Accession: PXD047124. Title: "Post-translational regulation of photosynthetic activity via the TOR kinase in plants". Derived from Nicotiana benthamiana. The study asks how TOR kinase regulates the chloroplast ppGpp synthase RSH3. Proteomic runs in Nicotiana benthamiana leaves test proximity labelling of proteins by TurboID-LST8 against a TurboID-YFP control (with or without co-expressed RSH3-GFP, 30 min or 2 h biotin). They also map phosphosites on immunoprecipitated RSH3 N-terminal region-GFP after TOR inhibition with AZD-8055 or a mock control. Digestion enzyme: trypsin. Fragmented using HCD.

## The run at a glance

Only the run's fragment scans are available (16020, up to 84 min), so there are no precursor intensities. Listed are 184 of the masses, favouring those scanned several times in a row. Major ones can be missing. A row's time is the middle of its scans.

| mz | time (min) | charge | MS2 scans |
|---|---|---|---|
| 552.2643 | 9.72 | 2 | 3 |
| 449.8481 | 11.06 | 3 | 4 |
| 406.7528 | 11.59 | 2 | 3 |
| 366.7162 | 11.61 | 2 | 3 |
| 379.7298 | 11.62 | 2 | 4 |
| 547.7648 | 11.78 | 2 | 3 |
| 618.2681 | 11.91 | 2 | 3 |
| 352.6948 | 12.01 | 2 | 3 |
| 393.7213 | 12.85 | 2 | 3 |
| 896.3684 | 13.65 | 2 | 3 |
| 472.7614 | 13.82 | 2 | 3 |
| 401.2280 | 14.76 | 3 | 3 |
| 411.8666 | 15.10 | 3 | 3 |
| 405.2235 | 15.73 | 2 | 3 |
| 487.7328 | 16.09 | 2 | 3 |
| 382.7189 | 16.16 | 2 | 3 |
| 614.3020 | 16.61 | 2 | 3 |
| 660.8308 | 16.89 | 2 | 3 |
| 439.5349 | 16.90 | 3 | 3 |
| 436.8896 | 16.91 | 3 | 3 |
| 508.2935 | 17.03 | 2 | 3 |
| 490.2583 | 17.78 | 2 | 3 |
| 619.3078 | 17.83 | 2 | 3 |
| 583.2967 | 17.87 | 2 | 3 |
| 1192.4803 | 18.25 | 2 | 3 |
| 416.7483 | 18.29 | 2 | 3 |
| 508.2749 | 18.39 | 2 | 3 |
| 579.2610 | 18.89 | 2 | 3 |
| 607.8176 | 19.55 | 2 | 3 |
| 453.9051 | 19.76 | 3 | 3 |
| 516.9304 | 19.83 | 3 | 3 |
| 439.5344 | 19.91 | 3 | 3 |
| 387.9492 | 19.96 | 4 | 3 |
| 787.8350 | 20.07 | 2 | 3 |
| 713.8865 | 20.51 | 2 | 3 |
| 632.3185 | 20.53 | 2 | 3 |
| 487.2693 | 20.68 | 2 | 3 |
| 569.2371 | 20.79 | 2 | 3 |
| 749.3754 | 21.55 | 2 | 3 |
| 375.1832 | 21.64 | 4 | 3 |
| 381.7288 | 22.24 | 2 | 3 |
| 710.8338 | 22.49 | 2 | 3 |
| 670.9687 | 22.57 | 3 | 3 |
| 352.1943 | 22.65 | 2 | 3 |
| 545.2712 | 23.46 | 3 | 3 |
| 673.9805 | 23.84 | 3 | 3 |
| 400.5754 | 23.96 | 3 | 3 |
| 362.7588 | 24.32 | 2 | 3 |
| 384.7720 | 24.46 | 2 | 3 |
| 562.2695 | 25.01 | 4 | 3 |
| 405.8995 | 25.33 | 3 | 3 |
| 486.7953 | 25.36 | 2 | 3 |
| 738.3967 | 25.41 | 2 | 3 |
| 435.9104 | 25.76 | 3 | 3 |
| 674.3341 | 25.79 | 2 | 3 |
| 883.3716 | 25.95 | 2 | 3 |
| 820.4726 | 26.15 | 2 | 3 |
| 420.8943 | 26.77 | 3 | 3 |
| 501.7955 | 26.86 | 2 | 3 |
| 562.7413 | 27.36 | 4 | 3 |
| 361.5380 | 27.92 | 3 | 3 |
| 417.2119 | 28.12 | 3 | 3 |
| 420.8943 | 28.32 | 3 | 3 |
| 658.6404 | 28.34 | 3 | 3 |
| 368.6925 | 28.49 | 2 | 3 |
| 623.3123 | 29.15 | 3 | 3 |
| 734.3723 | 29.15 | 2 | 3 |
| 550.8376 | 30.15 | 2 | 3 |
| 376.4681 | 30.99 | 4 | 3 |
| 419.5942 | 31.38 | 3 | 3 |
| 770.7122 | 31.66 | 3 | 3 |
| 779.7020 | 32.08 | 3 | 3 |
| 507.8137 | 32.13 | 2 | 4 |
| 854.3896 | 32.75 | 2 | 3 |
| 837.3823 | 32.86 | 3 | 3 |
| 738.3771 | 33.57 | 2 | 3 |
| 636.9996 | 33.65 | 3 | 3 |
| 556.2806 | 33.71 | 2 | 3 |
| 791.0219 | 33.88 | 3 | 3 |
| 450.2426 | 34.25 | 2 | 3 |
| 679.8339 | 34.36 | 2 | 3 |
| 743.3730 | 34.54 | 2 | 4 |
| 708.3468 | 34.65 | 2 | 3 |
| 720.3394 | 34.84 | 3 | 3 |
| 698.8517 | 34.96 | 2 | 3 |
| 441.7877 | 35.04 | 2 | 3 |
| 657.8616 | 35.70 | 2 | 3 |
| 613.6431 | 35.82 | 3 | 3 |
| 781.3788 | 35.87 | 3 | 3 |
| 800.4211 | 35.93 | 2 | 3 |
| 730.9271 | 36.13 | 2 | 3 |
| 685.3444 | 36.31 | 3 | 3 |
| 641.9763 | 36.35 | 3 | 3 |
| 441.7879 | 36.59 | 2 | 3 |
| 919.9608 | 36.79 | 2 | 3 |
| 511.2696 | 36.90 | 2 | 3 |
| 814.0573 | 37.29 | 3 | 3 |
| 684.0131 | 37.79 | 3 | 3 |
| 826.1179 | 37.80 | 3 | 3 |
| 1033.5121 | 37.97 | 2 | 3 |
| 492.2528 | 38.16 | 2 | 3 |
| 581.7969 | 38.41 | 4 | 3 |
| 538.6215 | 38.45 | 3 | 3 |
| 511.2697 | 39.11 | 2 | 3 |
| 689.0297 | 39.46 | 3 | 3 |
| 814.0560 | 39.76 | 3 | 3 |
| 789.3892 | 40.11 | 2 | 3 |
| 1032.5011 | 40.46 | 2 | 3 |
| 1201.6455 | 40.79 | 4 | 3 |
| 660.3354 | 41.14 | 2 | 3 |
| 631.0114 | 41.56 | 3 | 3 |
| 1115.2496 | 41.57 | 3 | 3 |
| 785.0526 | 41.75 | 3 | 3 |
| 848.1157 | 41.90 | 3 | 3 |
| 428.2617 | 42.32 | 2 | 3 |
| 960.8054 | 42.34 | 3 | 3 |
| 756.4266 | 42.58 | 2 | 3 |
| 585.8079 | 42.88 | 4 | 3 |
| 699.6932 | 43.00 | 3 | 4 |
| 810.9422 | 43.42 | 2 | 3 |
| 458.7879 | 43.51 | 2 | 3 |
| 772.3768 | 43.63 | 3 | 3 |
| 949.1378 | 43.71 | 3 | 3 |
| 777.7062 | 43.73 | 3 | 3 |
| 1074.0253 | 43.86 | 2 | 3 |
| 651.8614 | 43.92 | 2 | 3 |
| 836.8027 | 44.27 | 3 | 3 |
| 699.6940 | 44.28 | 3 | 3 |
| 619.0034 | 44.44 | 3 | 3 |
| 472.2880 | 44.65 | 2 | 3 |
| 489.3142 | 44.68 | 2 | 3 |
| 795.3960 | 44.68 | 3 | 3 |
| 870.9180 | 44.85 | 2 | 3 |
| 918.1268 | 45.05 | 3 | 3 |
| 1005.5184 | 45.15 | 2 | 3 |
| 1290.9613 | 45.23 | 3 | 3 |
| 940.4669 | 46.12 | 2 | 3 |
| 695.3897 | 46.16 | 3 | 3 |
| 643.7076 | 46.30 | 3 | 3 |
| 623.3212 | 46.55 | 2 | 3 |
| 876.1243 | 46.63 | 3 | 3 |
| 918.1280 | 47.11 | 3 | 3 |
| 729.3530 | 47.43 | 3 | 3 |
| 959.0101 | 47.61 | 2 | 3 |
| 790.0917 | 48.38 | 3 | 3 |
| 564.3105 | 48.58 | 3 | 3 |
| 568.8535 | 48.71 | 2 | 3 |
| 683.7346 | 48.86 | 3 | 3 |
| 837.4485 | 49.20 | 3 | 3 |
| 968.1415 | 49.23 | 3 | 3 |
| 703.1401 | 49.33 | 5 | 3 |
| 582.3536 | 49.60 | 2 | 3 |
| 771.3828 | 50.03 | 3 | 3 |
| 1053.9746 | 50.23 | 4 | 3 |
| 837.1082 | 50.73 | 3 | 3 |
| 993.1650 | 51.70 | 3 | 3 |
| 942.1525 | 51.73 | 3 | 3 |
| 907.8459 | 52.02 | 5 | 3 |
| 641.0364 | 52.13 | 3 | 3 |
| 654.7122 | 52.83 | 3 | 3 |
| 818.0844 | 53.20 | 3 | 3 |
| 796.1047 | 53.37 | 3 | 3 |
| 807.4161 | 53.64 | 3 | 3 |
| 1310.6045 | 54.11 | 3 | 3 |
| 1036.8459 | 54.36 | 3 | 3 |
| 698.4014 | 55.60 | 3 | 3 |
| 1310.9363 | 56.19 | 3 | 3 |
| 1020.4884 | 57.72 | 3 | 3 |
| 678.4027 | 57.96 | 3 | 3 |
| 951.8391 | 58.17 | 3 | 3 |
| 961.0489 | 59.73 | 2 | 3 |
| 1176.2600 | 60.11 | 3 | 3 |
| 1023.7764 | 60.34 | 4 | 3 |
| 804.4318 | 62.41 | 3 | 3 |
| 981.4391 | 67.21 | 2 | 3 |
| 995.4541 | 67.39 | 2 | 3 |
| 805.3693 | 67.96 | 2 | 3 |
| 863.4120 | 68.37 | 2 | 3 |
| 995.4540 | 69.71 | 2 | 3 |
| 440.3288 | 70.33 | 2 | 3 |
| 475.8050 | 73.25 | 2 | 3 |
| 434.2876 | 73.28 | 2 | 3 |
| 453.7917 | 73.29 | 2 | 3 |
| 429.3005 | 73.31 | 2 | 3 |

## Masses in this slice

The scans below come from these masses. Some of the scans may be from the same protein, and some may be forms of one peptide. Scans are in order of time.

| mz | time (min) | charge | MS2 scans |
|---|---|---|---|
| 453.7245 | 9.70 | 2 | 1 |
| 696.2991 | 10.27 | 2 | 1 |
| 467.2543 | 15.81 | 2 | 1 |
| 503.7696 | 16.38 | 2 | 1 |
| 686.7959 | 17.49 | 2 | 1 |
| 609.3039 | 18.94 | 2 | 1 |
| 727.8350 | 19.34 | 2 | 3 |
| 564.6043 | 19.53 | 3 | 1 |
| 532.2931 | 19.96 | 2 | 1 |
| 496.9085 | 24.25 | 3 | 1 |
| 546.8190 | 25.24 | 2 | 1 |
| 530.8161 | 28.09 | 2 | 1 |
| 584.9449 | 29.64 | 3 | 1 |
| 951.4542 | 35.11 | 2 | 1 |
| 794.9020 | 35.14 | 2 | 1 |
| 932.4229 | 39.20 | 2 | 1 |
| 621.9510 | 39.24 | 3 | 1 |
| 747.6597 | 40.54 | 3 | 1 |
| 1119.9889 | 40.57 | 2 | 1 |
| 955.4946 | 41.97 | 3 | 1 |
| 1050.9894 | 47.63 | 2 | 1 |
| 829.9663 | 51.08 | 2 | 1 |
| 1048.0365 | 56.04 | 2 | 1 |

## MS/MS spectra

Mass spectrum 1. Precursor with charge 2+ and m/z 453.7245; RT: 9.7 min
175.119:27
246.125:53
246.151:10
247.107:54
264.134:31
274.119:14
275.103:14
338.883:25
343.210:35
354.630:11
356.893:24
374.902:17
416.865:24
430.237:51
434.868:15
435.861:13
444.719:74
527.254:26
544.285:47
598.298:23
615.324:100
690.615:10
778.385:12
Explained peaks: 175.119: y1 +R, 343.210: y3 +PA, 430.237: y4 +S, 544.285: y5 +N, 615.324: y6 +A, 778.385: y7 +Y, 527.254: y5-NH3, 598.298: y6-NH3, 274.119: b2-H2O, 275.103: b2-NH3, 264.134: a2, 444.719: precursor-H2O^2
Best match: QYANSPAR (0.99)
Source protein: RPM1-interacting protein 4 (RIN4, A0A1P8SF00, Nicotiana benthamiana)

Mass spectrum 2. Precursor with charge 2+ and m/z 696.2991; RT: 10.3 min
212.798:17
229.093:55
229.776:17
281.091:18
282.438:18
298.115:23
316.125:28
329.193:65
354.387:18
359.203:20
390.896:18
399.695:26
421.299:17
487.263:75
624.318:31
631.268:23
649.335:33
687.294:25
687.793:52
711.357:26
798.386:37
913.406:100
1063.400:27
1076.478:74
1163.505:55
Explained peaks: 329.193: y3 +PGR, 487.263: y5 +GT, 624.318: y6 +H, 711.357: y7 +S, 798.386: y8 +S, 399.695: y8^2, 913.406: y9 +D, 1076.478: y10 +Y, 1163.505: y11 +S, 229.093: b2 +NN, 316.125: b3 +S, 1063.400: b10, 298.115: b3-H2O, 687.294: precursor-H2O^2, 687.793: precursor-NH3^2
Best match: NNSYDSSHGTPGR (0.99)
Source protein: RPM1-interacting protein 4 (RIN4, A0A1P8SF00, Nicotiana benthamiana)

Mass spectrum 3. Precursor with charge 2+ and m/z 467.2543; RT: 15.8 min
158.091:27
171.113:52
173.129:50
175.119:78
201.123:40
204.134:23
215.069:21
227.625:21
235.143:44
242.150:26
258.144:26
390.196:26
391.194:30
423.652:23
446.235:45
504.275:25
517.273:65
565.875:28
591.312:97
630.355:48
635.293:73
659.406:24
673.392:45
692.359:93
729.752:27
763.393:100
Explained peaks: 175.119: y1 +R, 391.194: y3 +SE, 504.275: y4 +I, 591.312: y5 +S, 692.359: y6 +T, 763.393: y7 +A, 171.113: b2 +GL, 242.150: b3 +A, 158.091: y1-NH3, 173.129: int SI-CO, 201.123: int SI
Best match: GLATSISER (0.99)
Source protein: GDT1 family protein (LOC104241969, A0A1U7Y7L8, Nicotiana sylvestris)

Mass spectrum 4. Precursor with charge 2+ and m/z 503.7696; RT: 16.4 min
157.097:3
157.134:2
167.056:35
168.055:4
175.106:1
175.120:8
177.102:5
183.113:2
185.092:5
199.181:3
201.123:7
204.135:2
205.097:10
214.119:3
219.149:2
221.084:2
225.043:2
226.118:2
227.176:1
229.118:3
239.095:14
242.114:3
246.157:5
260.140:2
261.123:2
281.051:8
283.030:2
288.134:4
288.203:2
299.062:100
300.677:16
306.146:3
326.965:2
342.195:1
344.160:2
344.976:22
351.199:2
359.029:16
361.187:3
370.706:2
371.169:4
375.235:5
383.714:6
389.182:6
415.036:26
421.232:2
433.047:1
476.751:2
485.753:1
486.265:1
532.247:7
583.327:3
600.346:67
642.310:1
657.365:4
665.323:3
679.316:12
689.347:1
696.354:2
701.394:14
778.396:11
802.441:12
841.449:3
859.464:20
Explained peaks: 175.120: y1 +R, 288.203: y2 +I, 375.235: y3 +S, 600.346: y5 +PQ, 300.677: y5^2, 701.394: y6 +T, 351.199: y6^2, 802.441: y7 +T, 859.464: y8 +G, 205.097: b2 +FG, 306.146: b3 +T, 486.265: y4-NH3, 342.195: y6-H2O^2, 841.449: y8-H2O, 421.232: y8-H2O^2, 288.134: b3-H2O, 389.182: b4-H2O, 177.102: a2
Best match: FGTTPQSIR (0.99)
Source protein: LysM domain receptor-like kinase 4 (LOC104214957, A0A1U7VKX9, Nicotiana sylvestris)

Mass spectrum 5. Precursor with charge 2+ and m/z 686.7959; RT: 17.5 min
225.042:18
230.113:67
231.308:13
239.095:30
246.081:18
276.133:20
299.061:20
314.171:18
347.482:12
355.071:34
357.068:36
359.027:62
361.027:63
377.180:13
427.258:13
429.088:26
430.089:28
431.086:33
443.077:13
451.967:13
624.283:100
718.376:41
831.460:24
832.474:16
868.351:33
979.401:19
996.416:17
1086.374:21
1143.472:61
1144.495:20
Explained peaks: 624.283: y5, 868.351: y7 +ED, 996.416: y8 +Q, 1143.472: y9 +F, 230.113: b2 +TQ, 377.180: b3 +F, 979.401: y8-NH3
Best match: TQFQEDPYGC[Carbamidomethyl]K (0.90)
Source protein: Uncharacterized protein C57A10.07 (LOC107812407, A0A1S4BVT9, Nicotiana tabacum)

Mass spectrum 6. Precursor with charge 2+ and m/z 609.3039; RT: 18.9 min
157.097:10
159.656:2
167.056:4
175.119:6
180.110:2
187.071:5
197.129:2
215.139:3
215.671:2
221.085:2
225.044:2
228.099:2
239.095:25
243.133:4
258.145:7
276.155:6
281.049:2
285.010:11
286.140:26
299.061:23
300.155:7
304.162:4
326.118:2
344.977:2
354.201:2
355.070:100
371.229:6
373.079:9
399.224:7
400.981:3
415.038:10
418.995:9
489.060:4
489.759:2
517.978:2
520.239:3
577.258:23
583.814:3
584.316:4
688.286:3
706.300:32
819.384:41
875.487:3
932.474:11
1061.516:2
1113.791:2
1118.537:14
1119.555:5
Explained peaks: 175.119: y1 +R, 304.162: y2 +E, 520.239: y4 +SE, 577.258: y5 +G, 706.300: y6 +E, 819.384: y7 +L, 932.474: y8 +I, 1061.516: y9 +E, 1118.537: y10 +G, 157.097: b2 +VG, 286.140: b3 +E, 399.224: b4 +I, 688.286: y6-H2O, 258.145: a3, 371.229: a4, 187.071: int GE, 215.139: int EI-CO, 243.133: int EI, 300.155: int GEI
Best match: VGEILEGSEER (0.99)
Source protein: LysM domain receptor-like kinase 4 (LOC104214957, A0A1U7VKX9, Nicotiana sylvestris)

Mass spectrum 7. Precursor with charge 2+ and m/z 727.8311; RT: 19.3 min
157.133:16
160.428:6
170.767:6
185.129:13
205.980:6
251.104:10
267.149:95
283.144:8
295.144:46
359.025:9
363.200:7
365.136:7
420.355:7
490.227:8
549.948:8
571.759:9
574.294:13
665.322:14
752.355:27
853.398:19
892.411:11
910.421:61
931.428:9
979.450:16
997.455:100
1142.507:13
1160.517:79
Explained peaks: 363.200: y3 +TSR, 665.322: y6 +SSQ, 752.355: y7 +S, 853.398: y8 +T, 910.421: y9 +G, 997.455: y10 +S, 1160.517: y11 +Y, 295.144: b2 +FF, 892.411: y9-H2O, 979.450: y10-H2O, 490.227: y10-H2O^2, 1142.507: y11-H2O, 571.759: y11-H2O^2, 267.149: a2, 251.104: int YS
Best match: FFYSGTSSSQTSR (0.99)
Source protein: Uncharacterized protein C57A10.07 (LOC107812407, A0A1S4BVT9, Nicotiana tabacum)

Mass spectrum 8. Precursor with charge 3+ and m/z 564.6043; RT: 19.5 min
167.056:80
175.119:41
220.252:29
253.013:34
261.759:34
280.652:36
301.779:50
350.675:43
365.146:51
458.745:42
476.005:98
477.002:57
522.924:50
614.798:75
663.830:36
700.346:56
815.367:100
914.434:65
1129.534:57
Explained peaks: 175.119: y1 +R, 700.346: y6, 350.675: y6^2, 815.367: y7 +D, 914.434: y8 +V, 1129.534: y11 +GSA, 614.798: y12^2 +V, 365.146: b4
Best match: GSYGVVGSAVDTHTGER (0.90)
Source protein: mitogen-activated protein kinase (MPK13, I7EE96, Nicotiana tabacum)

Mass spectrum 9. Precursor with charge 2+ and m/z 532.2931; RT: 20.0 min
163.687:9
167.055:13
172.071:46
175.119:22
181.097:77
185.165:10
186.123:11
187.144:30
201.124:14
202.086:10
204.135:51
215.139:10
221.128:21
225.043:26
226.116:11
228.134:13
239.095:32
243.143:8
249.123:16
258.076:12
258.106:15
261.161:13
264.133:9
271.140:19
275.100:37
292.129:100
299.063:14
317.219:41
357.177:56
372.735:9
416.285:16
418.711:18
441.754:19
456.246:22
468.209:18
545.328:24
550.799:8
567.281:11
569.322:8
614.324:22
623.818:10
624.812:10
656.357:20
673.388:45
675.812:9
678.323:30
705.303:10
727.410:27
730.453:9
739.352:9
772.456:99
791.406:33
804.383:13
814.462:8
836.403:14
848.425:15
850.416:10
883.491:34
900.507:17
Explained peaks: 204.135: y2 +GK, 317.219: y3 +I, 416.285: y4 +V, 545.328: y5 +E, 673.388: y6 +Q, 772.456: y7 +V, 900.507: y8 +Q, 292.129: b2 +YQ, 186.123: y2-H2O, 656.357: y6-NH3, 883.491: y8-NH3, 441.754: y8-H2O^2, 275.100: b2-NH3, 264.133: a2, 357.177: int VQE, 456.246: int VQEV
Best match: YQVQEVIGK (0.99)
Source protein: mitogen-activated protein kinase (MPK13, I7EE96, Nicotiana tabacum)

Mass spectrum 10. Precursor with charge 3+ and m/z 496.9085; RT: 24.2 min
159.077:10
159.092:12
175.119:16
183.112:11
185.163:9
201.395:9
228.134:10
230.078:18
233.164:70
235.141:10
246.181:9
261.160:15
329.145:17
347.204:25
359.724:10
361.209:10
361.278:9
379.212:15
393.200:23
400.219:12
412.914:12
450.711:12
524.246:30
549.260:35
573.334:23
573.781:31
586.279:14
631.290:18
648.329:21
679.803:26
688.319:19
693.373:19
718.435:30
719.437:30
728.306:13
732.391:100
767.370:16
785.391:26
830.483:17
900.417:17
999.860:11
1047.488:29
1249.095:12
Explained peaks: 175.119: y1 +R, 347.204: y3 +AT, 549.260: y5 +SD, 648.329: y6 +V, 785.391: y7 +H, 393.200: y7^2, 900.417: y8 +D, 450.711: y8^2, 1047.488: y9 +F, 524.246: y9^2, 573.781: y10^2 +V, 631.290: y11^2 +D, 688.319: y12^2 +N, 228.134: b2 +IN, 767.370: y7-H2O, 679.803: y12-NH3^2, 230.078: int ND, 329.145: int NDV
Best match: INDVFDHVSDATR (0.99)
Source protein: mitogen-activated protein kinase (MPK13, I7EE96, Nicotiana tabacum)

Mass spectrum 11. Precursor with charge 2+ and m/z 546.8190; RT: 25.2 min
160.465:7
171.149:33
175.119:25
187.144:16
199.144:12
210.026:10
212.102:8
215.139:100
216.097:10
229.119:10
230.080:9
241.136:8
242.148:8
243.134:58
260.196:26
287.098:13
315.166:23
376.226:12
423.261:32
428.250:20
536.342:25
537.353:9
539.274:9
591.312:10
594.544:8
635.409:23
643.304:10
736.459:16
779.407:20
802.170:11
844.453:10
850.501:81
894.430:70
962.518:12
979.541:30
Explained peaks: 260.196: y2 +IK, 423.261: y3 +Y, 536.342: y4 +L, 635.409: y5 +V, 736.459: y6 +T, 850.501: y7 +N, 979.541: y8 +E, 243.134: b2 +LE, 962.518: y8-NH3, 539.274: b5-H2O, 215.139: a2, 216.097: int NT, 315.166: int NTV, 428.250: int NTVL
Best match: LENTVLYIK (0.99)
Source protein: V-type proton ATPase subunit D-like (LOC104245382, A0A1U7YKD3, Nicotiana sylvestris)

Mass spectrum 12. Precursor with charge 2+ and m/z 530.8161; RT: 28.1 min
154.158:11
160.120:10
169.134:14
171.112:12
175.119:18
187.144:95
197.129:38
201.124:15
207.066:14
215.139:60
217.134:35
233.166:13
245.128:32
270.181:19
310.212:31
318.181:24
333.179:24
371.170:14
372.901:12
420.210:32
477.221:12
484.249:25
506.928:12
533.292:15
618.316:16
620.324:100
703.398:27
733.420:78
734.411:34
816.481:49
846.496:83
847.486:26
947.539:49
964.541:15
Explained peaks: 333.179: y3 +GEK, 420.210: y4 +S, 533.292: y5 +I, 620.324: y6 +S, 733.420: y7 +L, 846.496: y8 +I, 947.539: y9 +T, 215.139: b2 +LT, 197.129: b2-H2O, 310.212: b3-H2O, 187.144: a2, 201.124: int LS
Best match: LTILSISGEK (0.99)
Source protein: a variant or close relative of Uncharacterized protein LOC104233188 (LOC104233188, A0A1U7WY39, Nicotiana sylvestris)

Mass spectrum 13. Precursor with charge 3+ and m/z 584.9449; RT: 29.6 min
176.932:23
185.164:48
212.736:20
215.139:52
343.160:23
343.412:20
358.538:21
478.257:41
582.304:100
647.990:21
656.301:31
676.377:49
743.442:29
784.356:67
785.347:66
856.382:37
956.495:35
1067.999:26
Explained peaks: 582.304: y4, 656.301: b6, 785.347: b7 +E, 856.382: b8 +A
Best match: DRPSAEEALSDPYFR (0.90)
Source protein: mitogen-activated protein kinase (MPK13, I7EE96, Nicotiana tabacum)

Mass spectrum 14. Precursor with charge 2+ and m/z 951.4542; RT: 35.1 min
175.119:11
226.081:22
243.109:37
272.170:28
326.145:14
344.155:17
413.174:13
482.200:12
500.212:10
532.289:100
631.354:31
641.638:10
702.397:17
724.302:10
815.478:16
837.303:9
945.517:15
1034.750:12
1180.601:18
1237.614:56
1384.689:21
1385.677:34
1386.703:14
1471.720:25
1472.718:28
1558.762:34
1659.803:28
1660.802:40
Explained peaks: 175.119: y1 +R, 272.170: y2 +P, 532.289: y4 +PY, 631.354: y5 +V, 702.397: y6 +A, 815.478: y7 +L, 1180.601: y10 +SYD, 1237.614: y11 +G, 1384.689: y12 +F, 1471.720: y13 +S, 1558.762: y14 +S, 1659.803: y15 +T, 243.109: b2 +NQ, 344.155: b3 +T, 226.081: b2-NH3, 326.145: b3-H2O, 413.174: b4-H2O, 500.212: b5-H2O, 1472.718: y13 iso1, 1660.802: y15 iso1
Best match: NQTSSFGSYDLAVPYPR (0.99)
Source protein: UBX domain-containing protein 4 isoform X1 (LOC104214750, A0A1U7VKA8, Nicotiana sylvestris)

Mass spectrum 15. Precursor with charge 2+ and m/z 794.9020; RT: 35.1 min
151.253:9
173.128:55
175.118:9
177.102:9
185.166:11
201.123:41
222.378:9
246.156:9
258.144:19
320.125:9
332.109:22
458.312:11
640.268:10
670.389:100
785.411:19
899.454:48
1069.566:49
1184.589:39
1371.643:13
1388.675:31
Explained peaks: 175.118: y1 +R, 246.156: y2 +A, 458.312: y4 +IV, 670.389: y6 +PD, 785.411: y7 +D, 899.454: y8 +N, 1069.566: y10 +GL, 1184.589: y11 +D, 1388.675: y13 +GF, 201.123: b2 +SI, 258.144: b3 +G, 1371.643: y13-NH3, 173.128: a2, 320.125: int GFD
Best match: SIGFDGLNDPDIVAR (0.99)
Source protein: chitinase (LOC104227256, A0A1U7WGJ2, Nicotiana sylvestris)

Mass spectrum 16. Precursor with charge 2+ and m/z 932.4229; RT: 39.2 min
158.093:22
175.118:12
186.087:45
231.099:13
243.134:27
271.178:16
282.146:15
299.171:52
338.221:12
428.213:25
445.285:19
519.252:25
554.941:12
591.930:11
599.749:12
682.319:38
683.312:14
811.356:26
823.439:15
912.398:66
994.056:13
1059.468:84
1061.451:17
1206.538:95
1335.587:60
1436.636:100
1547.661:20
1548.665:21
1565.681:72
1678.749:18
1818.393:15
Explained peaks: 175.118: y1 +R, 519.252: y5, 682.319: y6 +Y, 811.356: y7 +E, 912.398: y8 +T, 1059.468: y9 +F, 1206.538: y10 +F, 1335.587: y11 +E, 1436.636: y12 +T, 1565.681: y13 +E, 1678.749: y14 +L, 186.087: b2 +NA, 299.171: b3 +L, 428.213: b4 +E, 1547.661: y13-H2O, 1548.665: y13-NH3, 282.146: b3-NH3, 158.093: a2, 271.178: a3, 231.099: int ET, 243.134: int LE
Best match: NALETEFFTEYGEASR (0.99)
Source protein: mitogen-activated protein kinase (MPK13, I7EE96, Nicotiana tabacum)

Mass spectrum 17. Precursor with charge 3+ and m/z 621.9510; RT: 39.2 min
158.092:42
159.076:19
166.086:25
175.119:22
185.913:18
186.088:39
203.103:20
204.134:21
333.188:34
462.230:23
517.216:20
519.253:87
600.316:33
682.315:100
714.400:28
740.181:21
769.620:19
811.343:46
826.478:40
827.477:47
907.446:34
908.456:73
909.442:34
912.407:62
Same neutral mass as scan 16, at another charge and at about the same time. The peaks in common include scan 16's b2, y1, y5, y6 and y8.
Explained peaks: 175.119: y1 +R, 333.188: y3 +AS, 462.230: y4 +E, 519.253: y5 +G, 682.315: y6 +Y, 912.407: y8 +TE, 186.088: b2 +NA, 158.092: a2, 159.076: int AS
Best match: NALETEFFTEYGEASR (0.99)
Source protein: mitogen-activated protein kinase (MPK13, I7EE96, Nicotiana tabacum)

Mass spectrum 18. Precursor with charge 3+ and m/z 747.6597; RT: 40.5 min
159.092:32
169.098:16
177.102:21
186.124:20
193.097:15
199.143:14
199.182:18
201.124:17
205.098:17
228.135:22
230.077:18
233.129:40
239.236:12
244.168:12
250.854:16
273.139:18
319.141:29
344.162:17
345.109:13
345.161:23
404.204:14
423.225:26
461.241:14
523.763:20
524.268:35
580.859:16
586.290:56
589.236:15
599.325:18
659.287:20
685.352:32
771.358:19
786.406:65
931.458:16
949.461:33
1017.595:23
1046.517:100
Explained peaks: 423.225: y3 +FEK, 586.290: y4 +Y, 685.352: y5 +V, 786.406: y6 +T, 949.461: y7 +Y, 1046.517: y8 +P, 523.763: y8^2, 205.098: b2 +FG, 319.141: b3 +N, 931.458: y7-H2O, 177.102: a2, 201.124: int TV, 230.077: int ND, 461.241: int PYTV, 159.092: imm W, 524.268: y8^2 iso1
Best match: FGNWENDDNTPYTVYFEK via the M+2 peak (0.85) / something unlisted (0.15)
Source protein: RPM1-interacting protein 4 (RIN4, A0A1P8SF00, Nicotiana benthamiana)

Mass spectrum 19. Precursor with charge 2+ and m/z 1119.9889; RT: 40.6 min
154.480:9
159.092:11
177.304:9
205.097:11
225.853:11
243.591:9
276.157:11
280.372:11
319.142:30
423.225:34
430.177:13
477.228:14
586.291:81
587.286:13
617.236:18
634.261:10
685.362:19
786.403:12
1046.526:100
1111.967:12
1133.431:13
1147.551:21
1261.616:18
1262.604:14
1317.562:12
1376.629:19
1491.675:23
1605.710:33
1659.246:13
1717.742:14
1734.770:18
Explained peaks: 276.157: y2 +EK, 423.225: y3 +F, 586.291: y4 +Y, 685.362: y5 +V, 786.403: y6 +T, 1046.526: y8 +PY, 1147.551: y9 +T, 1261.616: y10 +N, 1376.629: y11 +D, 1491.675: y12 +D, 1605.710: y13 +N, 1734.770: y14 +E, 205.097: b2 +FG, 319.142: b3 +N, 634.261: b5 +WE, 1717.742: y14-NH3, 617.236: b5-NH3, 430.177: int NWE, 159.092: imm W
Best match: FGNWENDDNTPYTVYFEK (0.99)
Source protein: RPM1-interacting protein 4 (RIN4, A0A1P8SF00, Nicotiana benthamiana)

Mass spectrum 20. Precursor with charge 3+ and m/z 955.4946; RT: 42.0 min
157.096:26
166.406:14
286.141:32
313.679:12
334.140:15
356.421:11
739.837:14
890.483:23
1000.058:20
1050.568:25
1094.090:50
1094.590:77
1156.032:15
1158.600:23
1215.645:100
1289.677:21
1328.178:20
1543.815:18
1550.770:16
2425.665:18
Explained peaks: 890.483: y8, 1215.645: y11 +PLD, 1543.815: y14 +AEK, 1000.058: y19^2, 1050.568: y20^2 +T, 1094.090: y21^2 +S, 1158.600: y22^2 +E, 157.096: b2 +VG, 286.141: b3 +E, 334.140: int GEF, 1094.590: y21^2 iso1
Best match: VGEFNESTGAITIAEKPLDLVEVDSTK via the M+2 peak (0.90)
Source protein: a variant or close relative of UBX domain-containing protein 4 isoform X1 (LOC104214750, A0A1U7VKA8, Nicotiana sylvestris)

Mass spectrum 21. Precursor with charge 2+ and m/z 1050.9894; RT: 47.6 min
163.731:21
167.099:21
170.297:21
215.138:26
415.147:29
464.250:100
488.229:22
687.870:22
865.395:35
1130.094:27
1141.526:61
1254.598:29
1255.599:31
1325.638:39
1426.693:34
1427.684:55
Explained peaks: 464.250: y4, 865.395: y8, 1141.526: y10 +EF, 1254.598: y11 +I, 1325.638: y12 +A, 1426.693: y13 +T, 415.147: b4, 215.138: int LT, 1255.599: y11 iso1, 1427.684: y13 iso1
Best match: SPDDFLTAIEFSAQDPYGK (0.90)
Source protein: Uncharacterized protein LOC104233188 (LOC104233188, A0A1U7WY39, Nicotiana sylvestris)

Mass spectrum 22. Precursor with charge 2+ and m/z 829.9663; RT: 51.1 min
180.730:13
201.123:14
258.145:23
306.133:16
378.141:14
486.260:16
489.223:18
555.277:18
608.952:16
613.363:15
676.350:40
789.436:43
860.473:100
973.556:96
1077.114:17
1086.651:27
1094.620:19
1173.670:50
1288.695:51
Explained peaks: 676.350: y6, 789.436: y7 +L, 860.473: y8 +A, 973.556: y9 +L, 1086.651: y10 +L, 1173.670: y11 +S, 1288.695: y12 +D, 258.145: b3 +VGT, 486.260: b5 +LD, 555.277: b6-H2O, 201.123: int SL
Best match: VGTLDSLLALSDDLVK (0.99)
Source protein: V-type proton ATPase subunit C (LOC104234953, A0A1U7XB84, Nicotiana sylvestris)

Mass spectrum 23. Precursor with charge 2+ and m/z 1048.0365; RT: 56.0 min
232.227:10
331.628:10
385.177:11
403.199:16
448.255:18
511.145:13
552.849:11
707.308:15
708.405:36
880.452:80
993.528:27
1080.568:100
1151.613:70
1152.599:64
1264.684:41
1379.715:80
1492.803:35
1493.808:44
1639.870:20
Explained peaks: 448.255: y4, 708.405: y6 +LF, 880.452: y8 +GD, 993.528: y9 +I, 1080.568: y10 +S, 1151.613: y11 +A, 1264.684: y12 +L, 1379.715: y13 +D, 1492.803: y14 +L, 1639.870: y15 +F, 1493.808: y14 iso1
Best match: ATGPEFLDLASIGDLFSVSR (0.99)
Source protein: LysM domain receptor-like kinase 4 (LOC104214957, A0A1U7VKX9, Nicotiana sylvestris)

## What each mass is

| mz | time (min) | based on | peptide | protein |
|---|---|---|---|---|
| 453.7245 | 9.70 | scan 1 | QYANSPAR | RIN4 |
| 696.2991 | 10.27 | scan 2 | NNSYDSSHGTPGR | RIN4 |
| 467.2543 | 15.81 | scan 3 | GLATSISER | GDT1 family protein (A0A1U7Y7L8) |
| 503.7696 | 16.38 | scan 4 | FGTTPQSIR | LysM domain receptor-like kinase 4 (A0A1U7VKX9) |
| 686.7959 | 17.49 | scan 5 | TQFQEDPYGC[Carbamidomethyl]K | Uncharacterized protein C57A10.07 (A0A1S4BVT9) |
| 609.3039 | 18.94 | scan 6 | VGEILEGSEER | LysM domain receptor-like kinase 4 (A0A1U7VKX9) |
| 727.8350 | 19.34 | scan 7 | FFYSGTSSSQTSR | Uncharacterized protein C57A10.07 (A0A1S4BVT9) |
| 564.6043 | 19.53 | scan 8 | GSYGVVGSAVDTHTGER | MPK13 |
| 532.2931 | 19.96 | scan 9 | YQVQEVIGK | MPK13 |
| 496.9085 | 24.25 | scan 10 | INDVFDHVSDATR | MPK13 |
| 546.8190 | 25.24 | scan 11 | LENTVLYIK | V-type proton ATPase subunit D-like (A0A1U7YKD3) |
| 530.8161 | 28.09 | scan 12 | LTILSISGEK | a variant or close relative of Uncharacterized protein LOC104233188 (A0A1U7WY39) |
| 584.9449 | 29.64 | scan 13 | DRPSAEEALSDPYFR | MPK13 |
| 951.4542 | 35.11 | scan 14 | NQTSSFGSYDLAVPYPR | UBX domain-containing protein 4 isoform X1 (A0A1U7VKA8) |
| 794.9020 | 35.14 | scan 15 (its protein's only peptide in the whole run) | SIGFDGLNDPDIVAR | chitinase (A0A1U7WGJ2) (rests on one peptide) |
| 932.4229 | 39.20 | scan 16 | NALETEFFTEYGEASR | MPK13 |
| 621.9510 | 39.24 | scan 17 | NALETEFFTEYGEASR | MPK13 |
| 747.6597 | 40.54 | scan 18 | FGNWENDDNTPYTVYFEK via the M+2 peak | RIN4 |
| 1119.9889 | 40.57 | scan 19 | FGNWENDDNTPYTVYFEK | RIN4 |
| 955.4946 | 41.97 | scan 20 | VGEFNESTGAITIAEKPLDLVEVDSTK via the M+2 peak | a variant or close relative of UBX domain-containing protein 4 isoform X1 (A0A1U7VKA8) |
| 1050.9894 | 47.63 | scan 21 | SPDDFLTAIEFSAQDPYGK | Uncharacterized protein LOC104233188 (A0A1U7WY39) |
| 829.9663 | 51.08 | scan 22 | VGTLDSLLALSDDLVK | V-type proton ATPase subunit C (A0A1U7XB84) |
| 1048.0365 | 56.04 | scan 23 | ATGPEFLDLASIGDLFSVSR | LysM domain receptor-like kinase 4 (A0A1U7VKX9) |

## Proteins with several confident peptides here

- Scans 1, 2, 18 and 19: 3 peptides of RPM1-interacting protein 4 (RIN4, A0A1P8SF00, Nicotiana benthamiana). These scans cover residues 9-26, 96-103 and 165-177 of its 262 residues.
- Scans 4, 6 and 23: 3 peptides of LysM domain receptor-like kinase 4 (LOC104214957, A0A1U7VKX9, Nicotiana sylvestris). These scans cover residues 67-86, 219-227 and 562-572 of its 646 residues.
- Scans 5 and 7: 2 peptides of Uncharacterized protein C57A10.07 (LOC107812407, A0A1S4BVT9, Nicotiana tabacum). These scans cover residues 267-279 and 291-301 of its 346 residues.
- Scans 8, 9, 10, 13, 16 and 17: 5 peptides of mitogen-activated protein kinase (MPK13, I7EE96, Nicotiana tabacum). These scans cover residues 84-125, 131-143 and 378-392 of its 590 residues.
- Scans 12 and 21: 2 peptides of Uncharacterized protein LOC104233188 (LOC104233188, A0A1U7WY39, Nicotiana sylvestris) or of its close relatives.
- Scans 14 and 20: 2 peptides of UBX domain-containing protein 4 isoform X1 (LOC104214750, A0A1U7VKA8, Nicotiana sylvestris) or of its close relatives.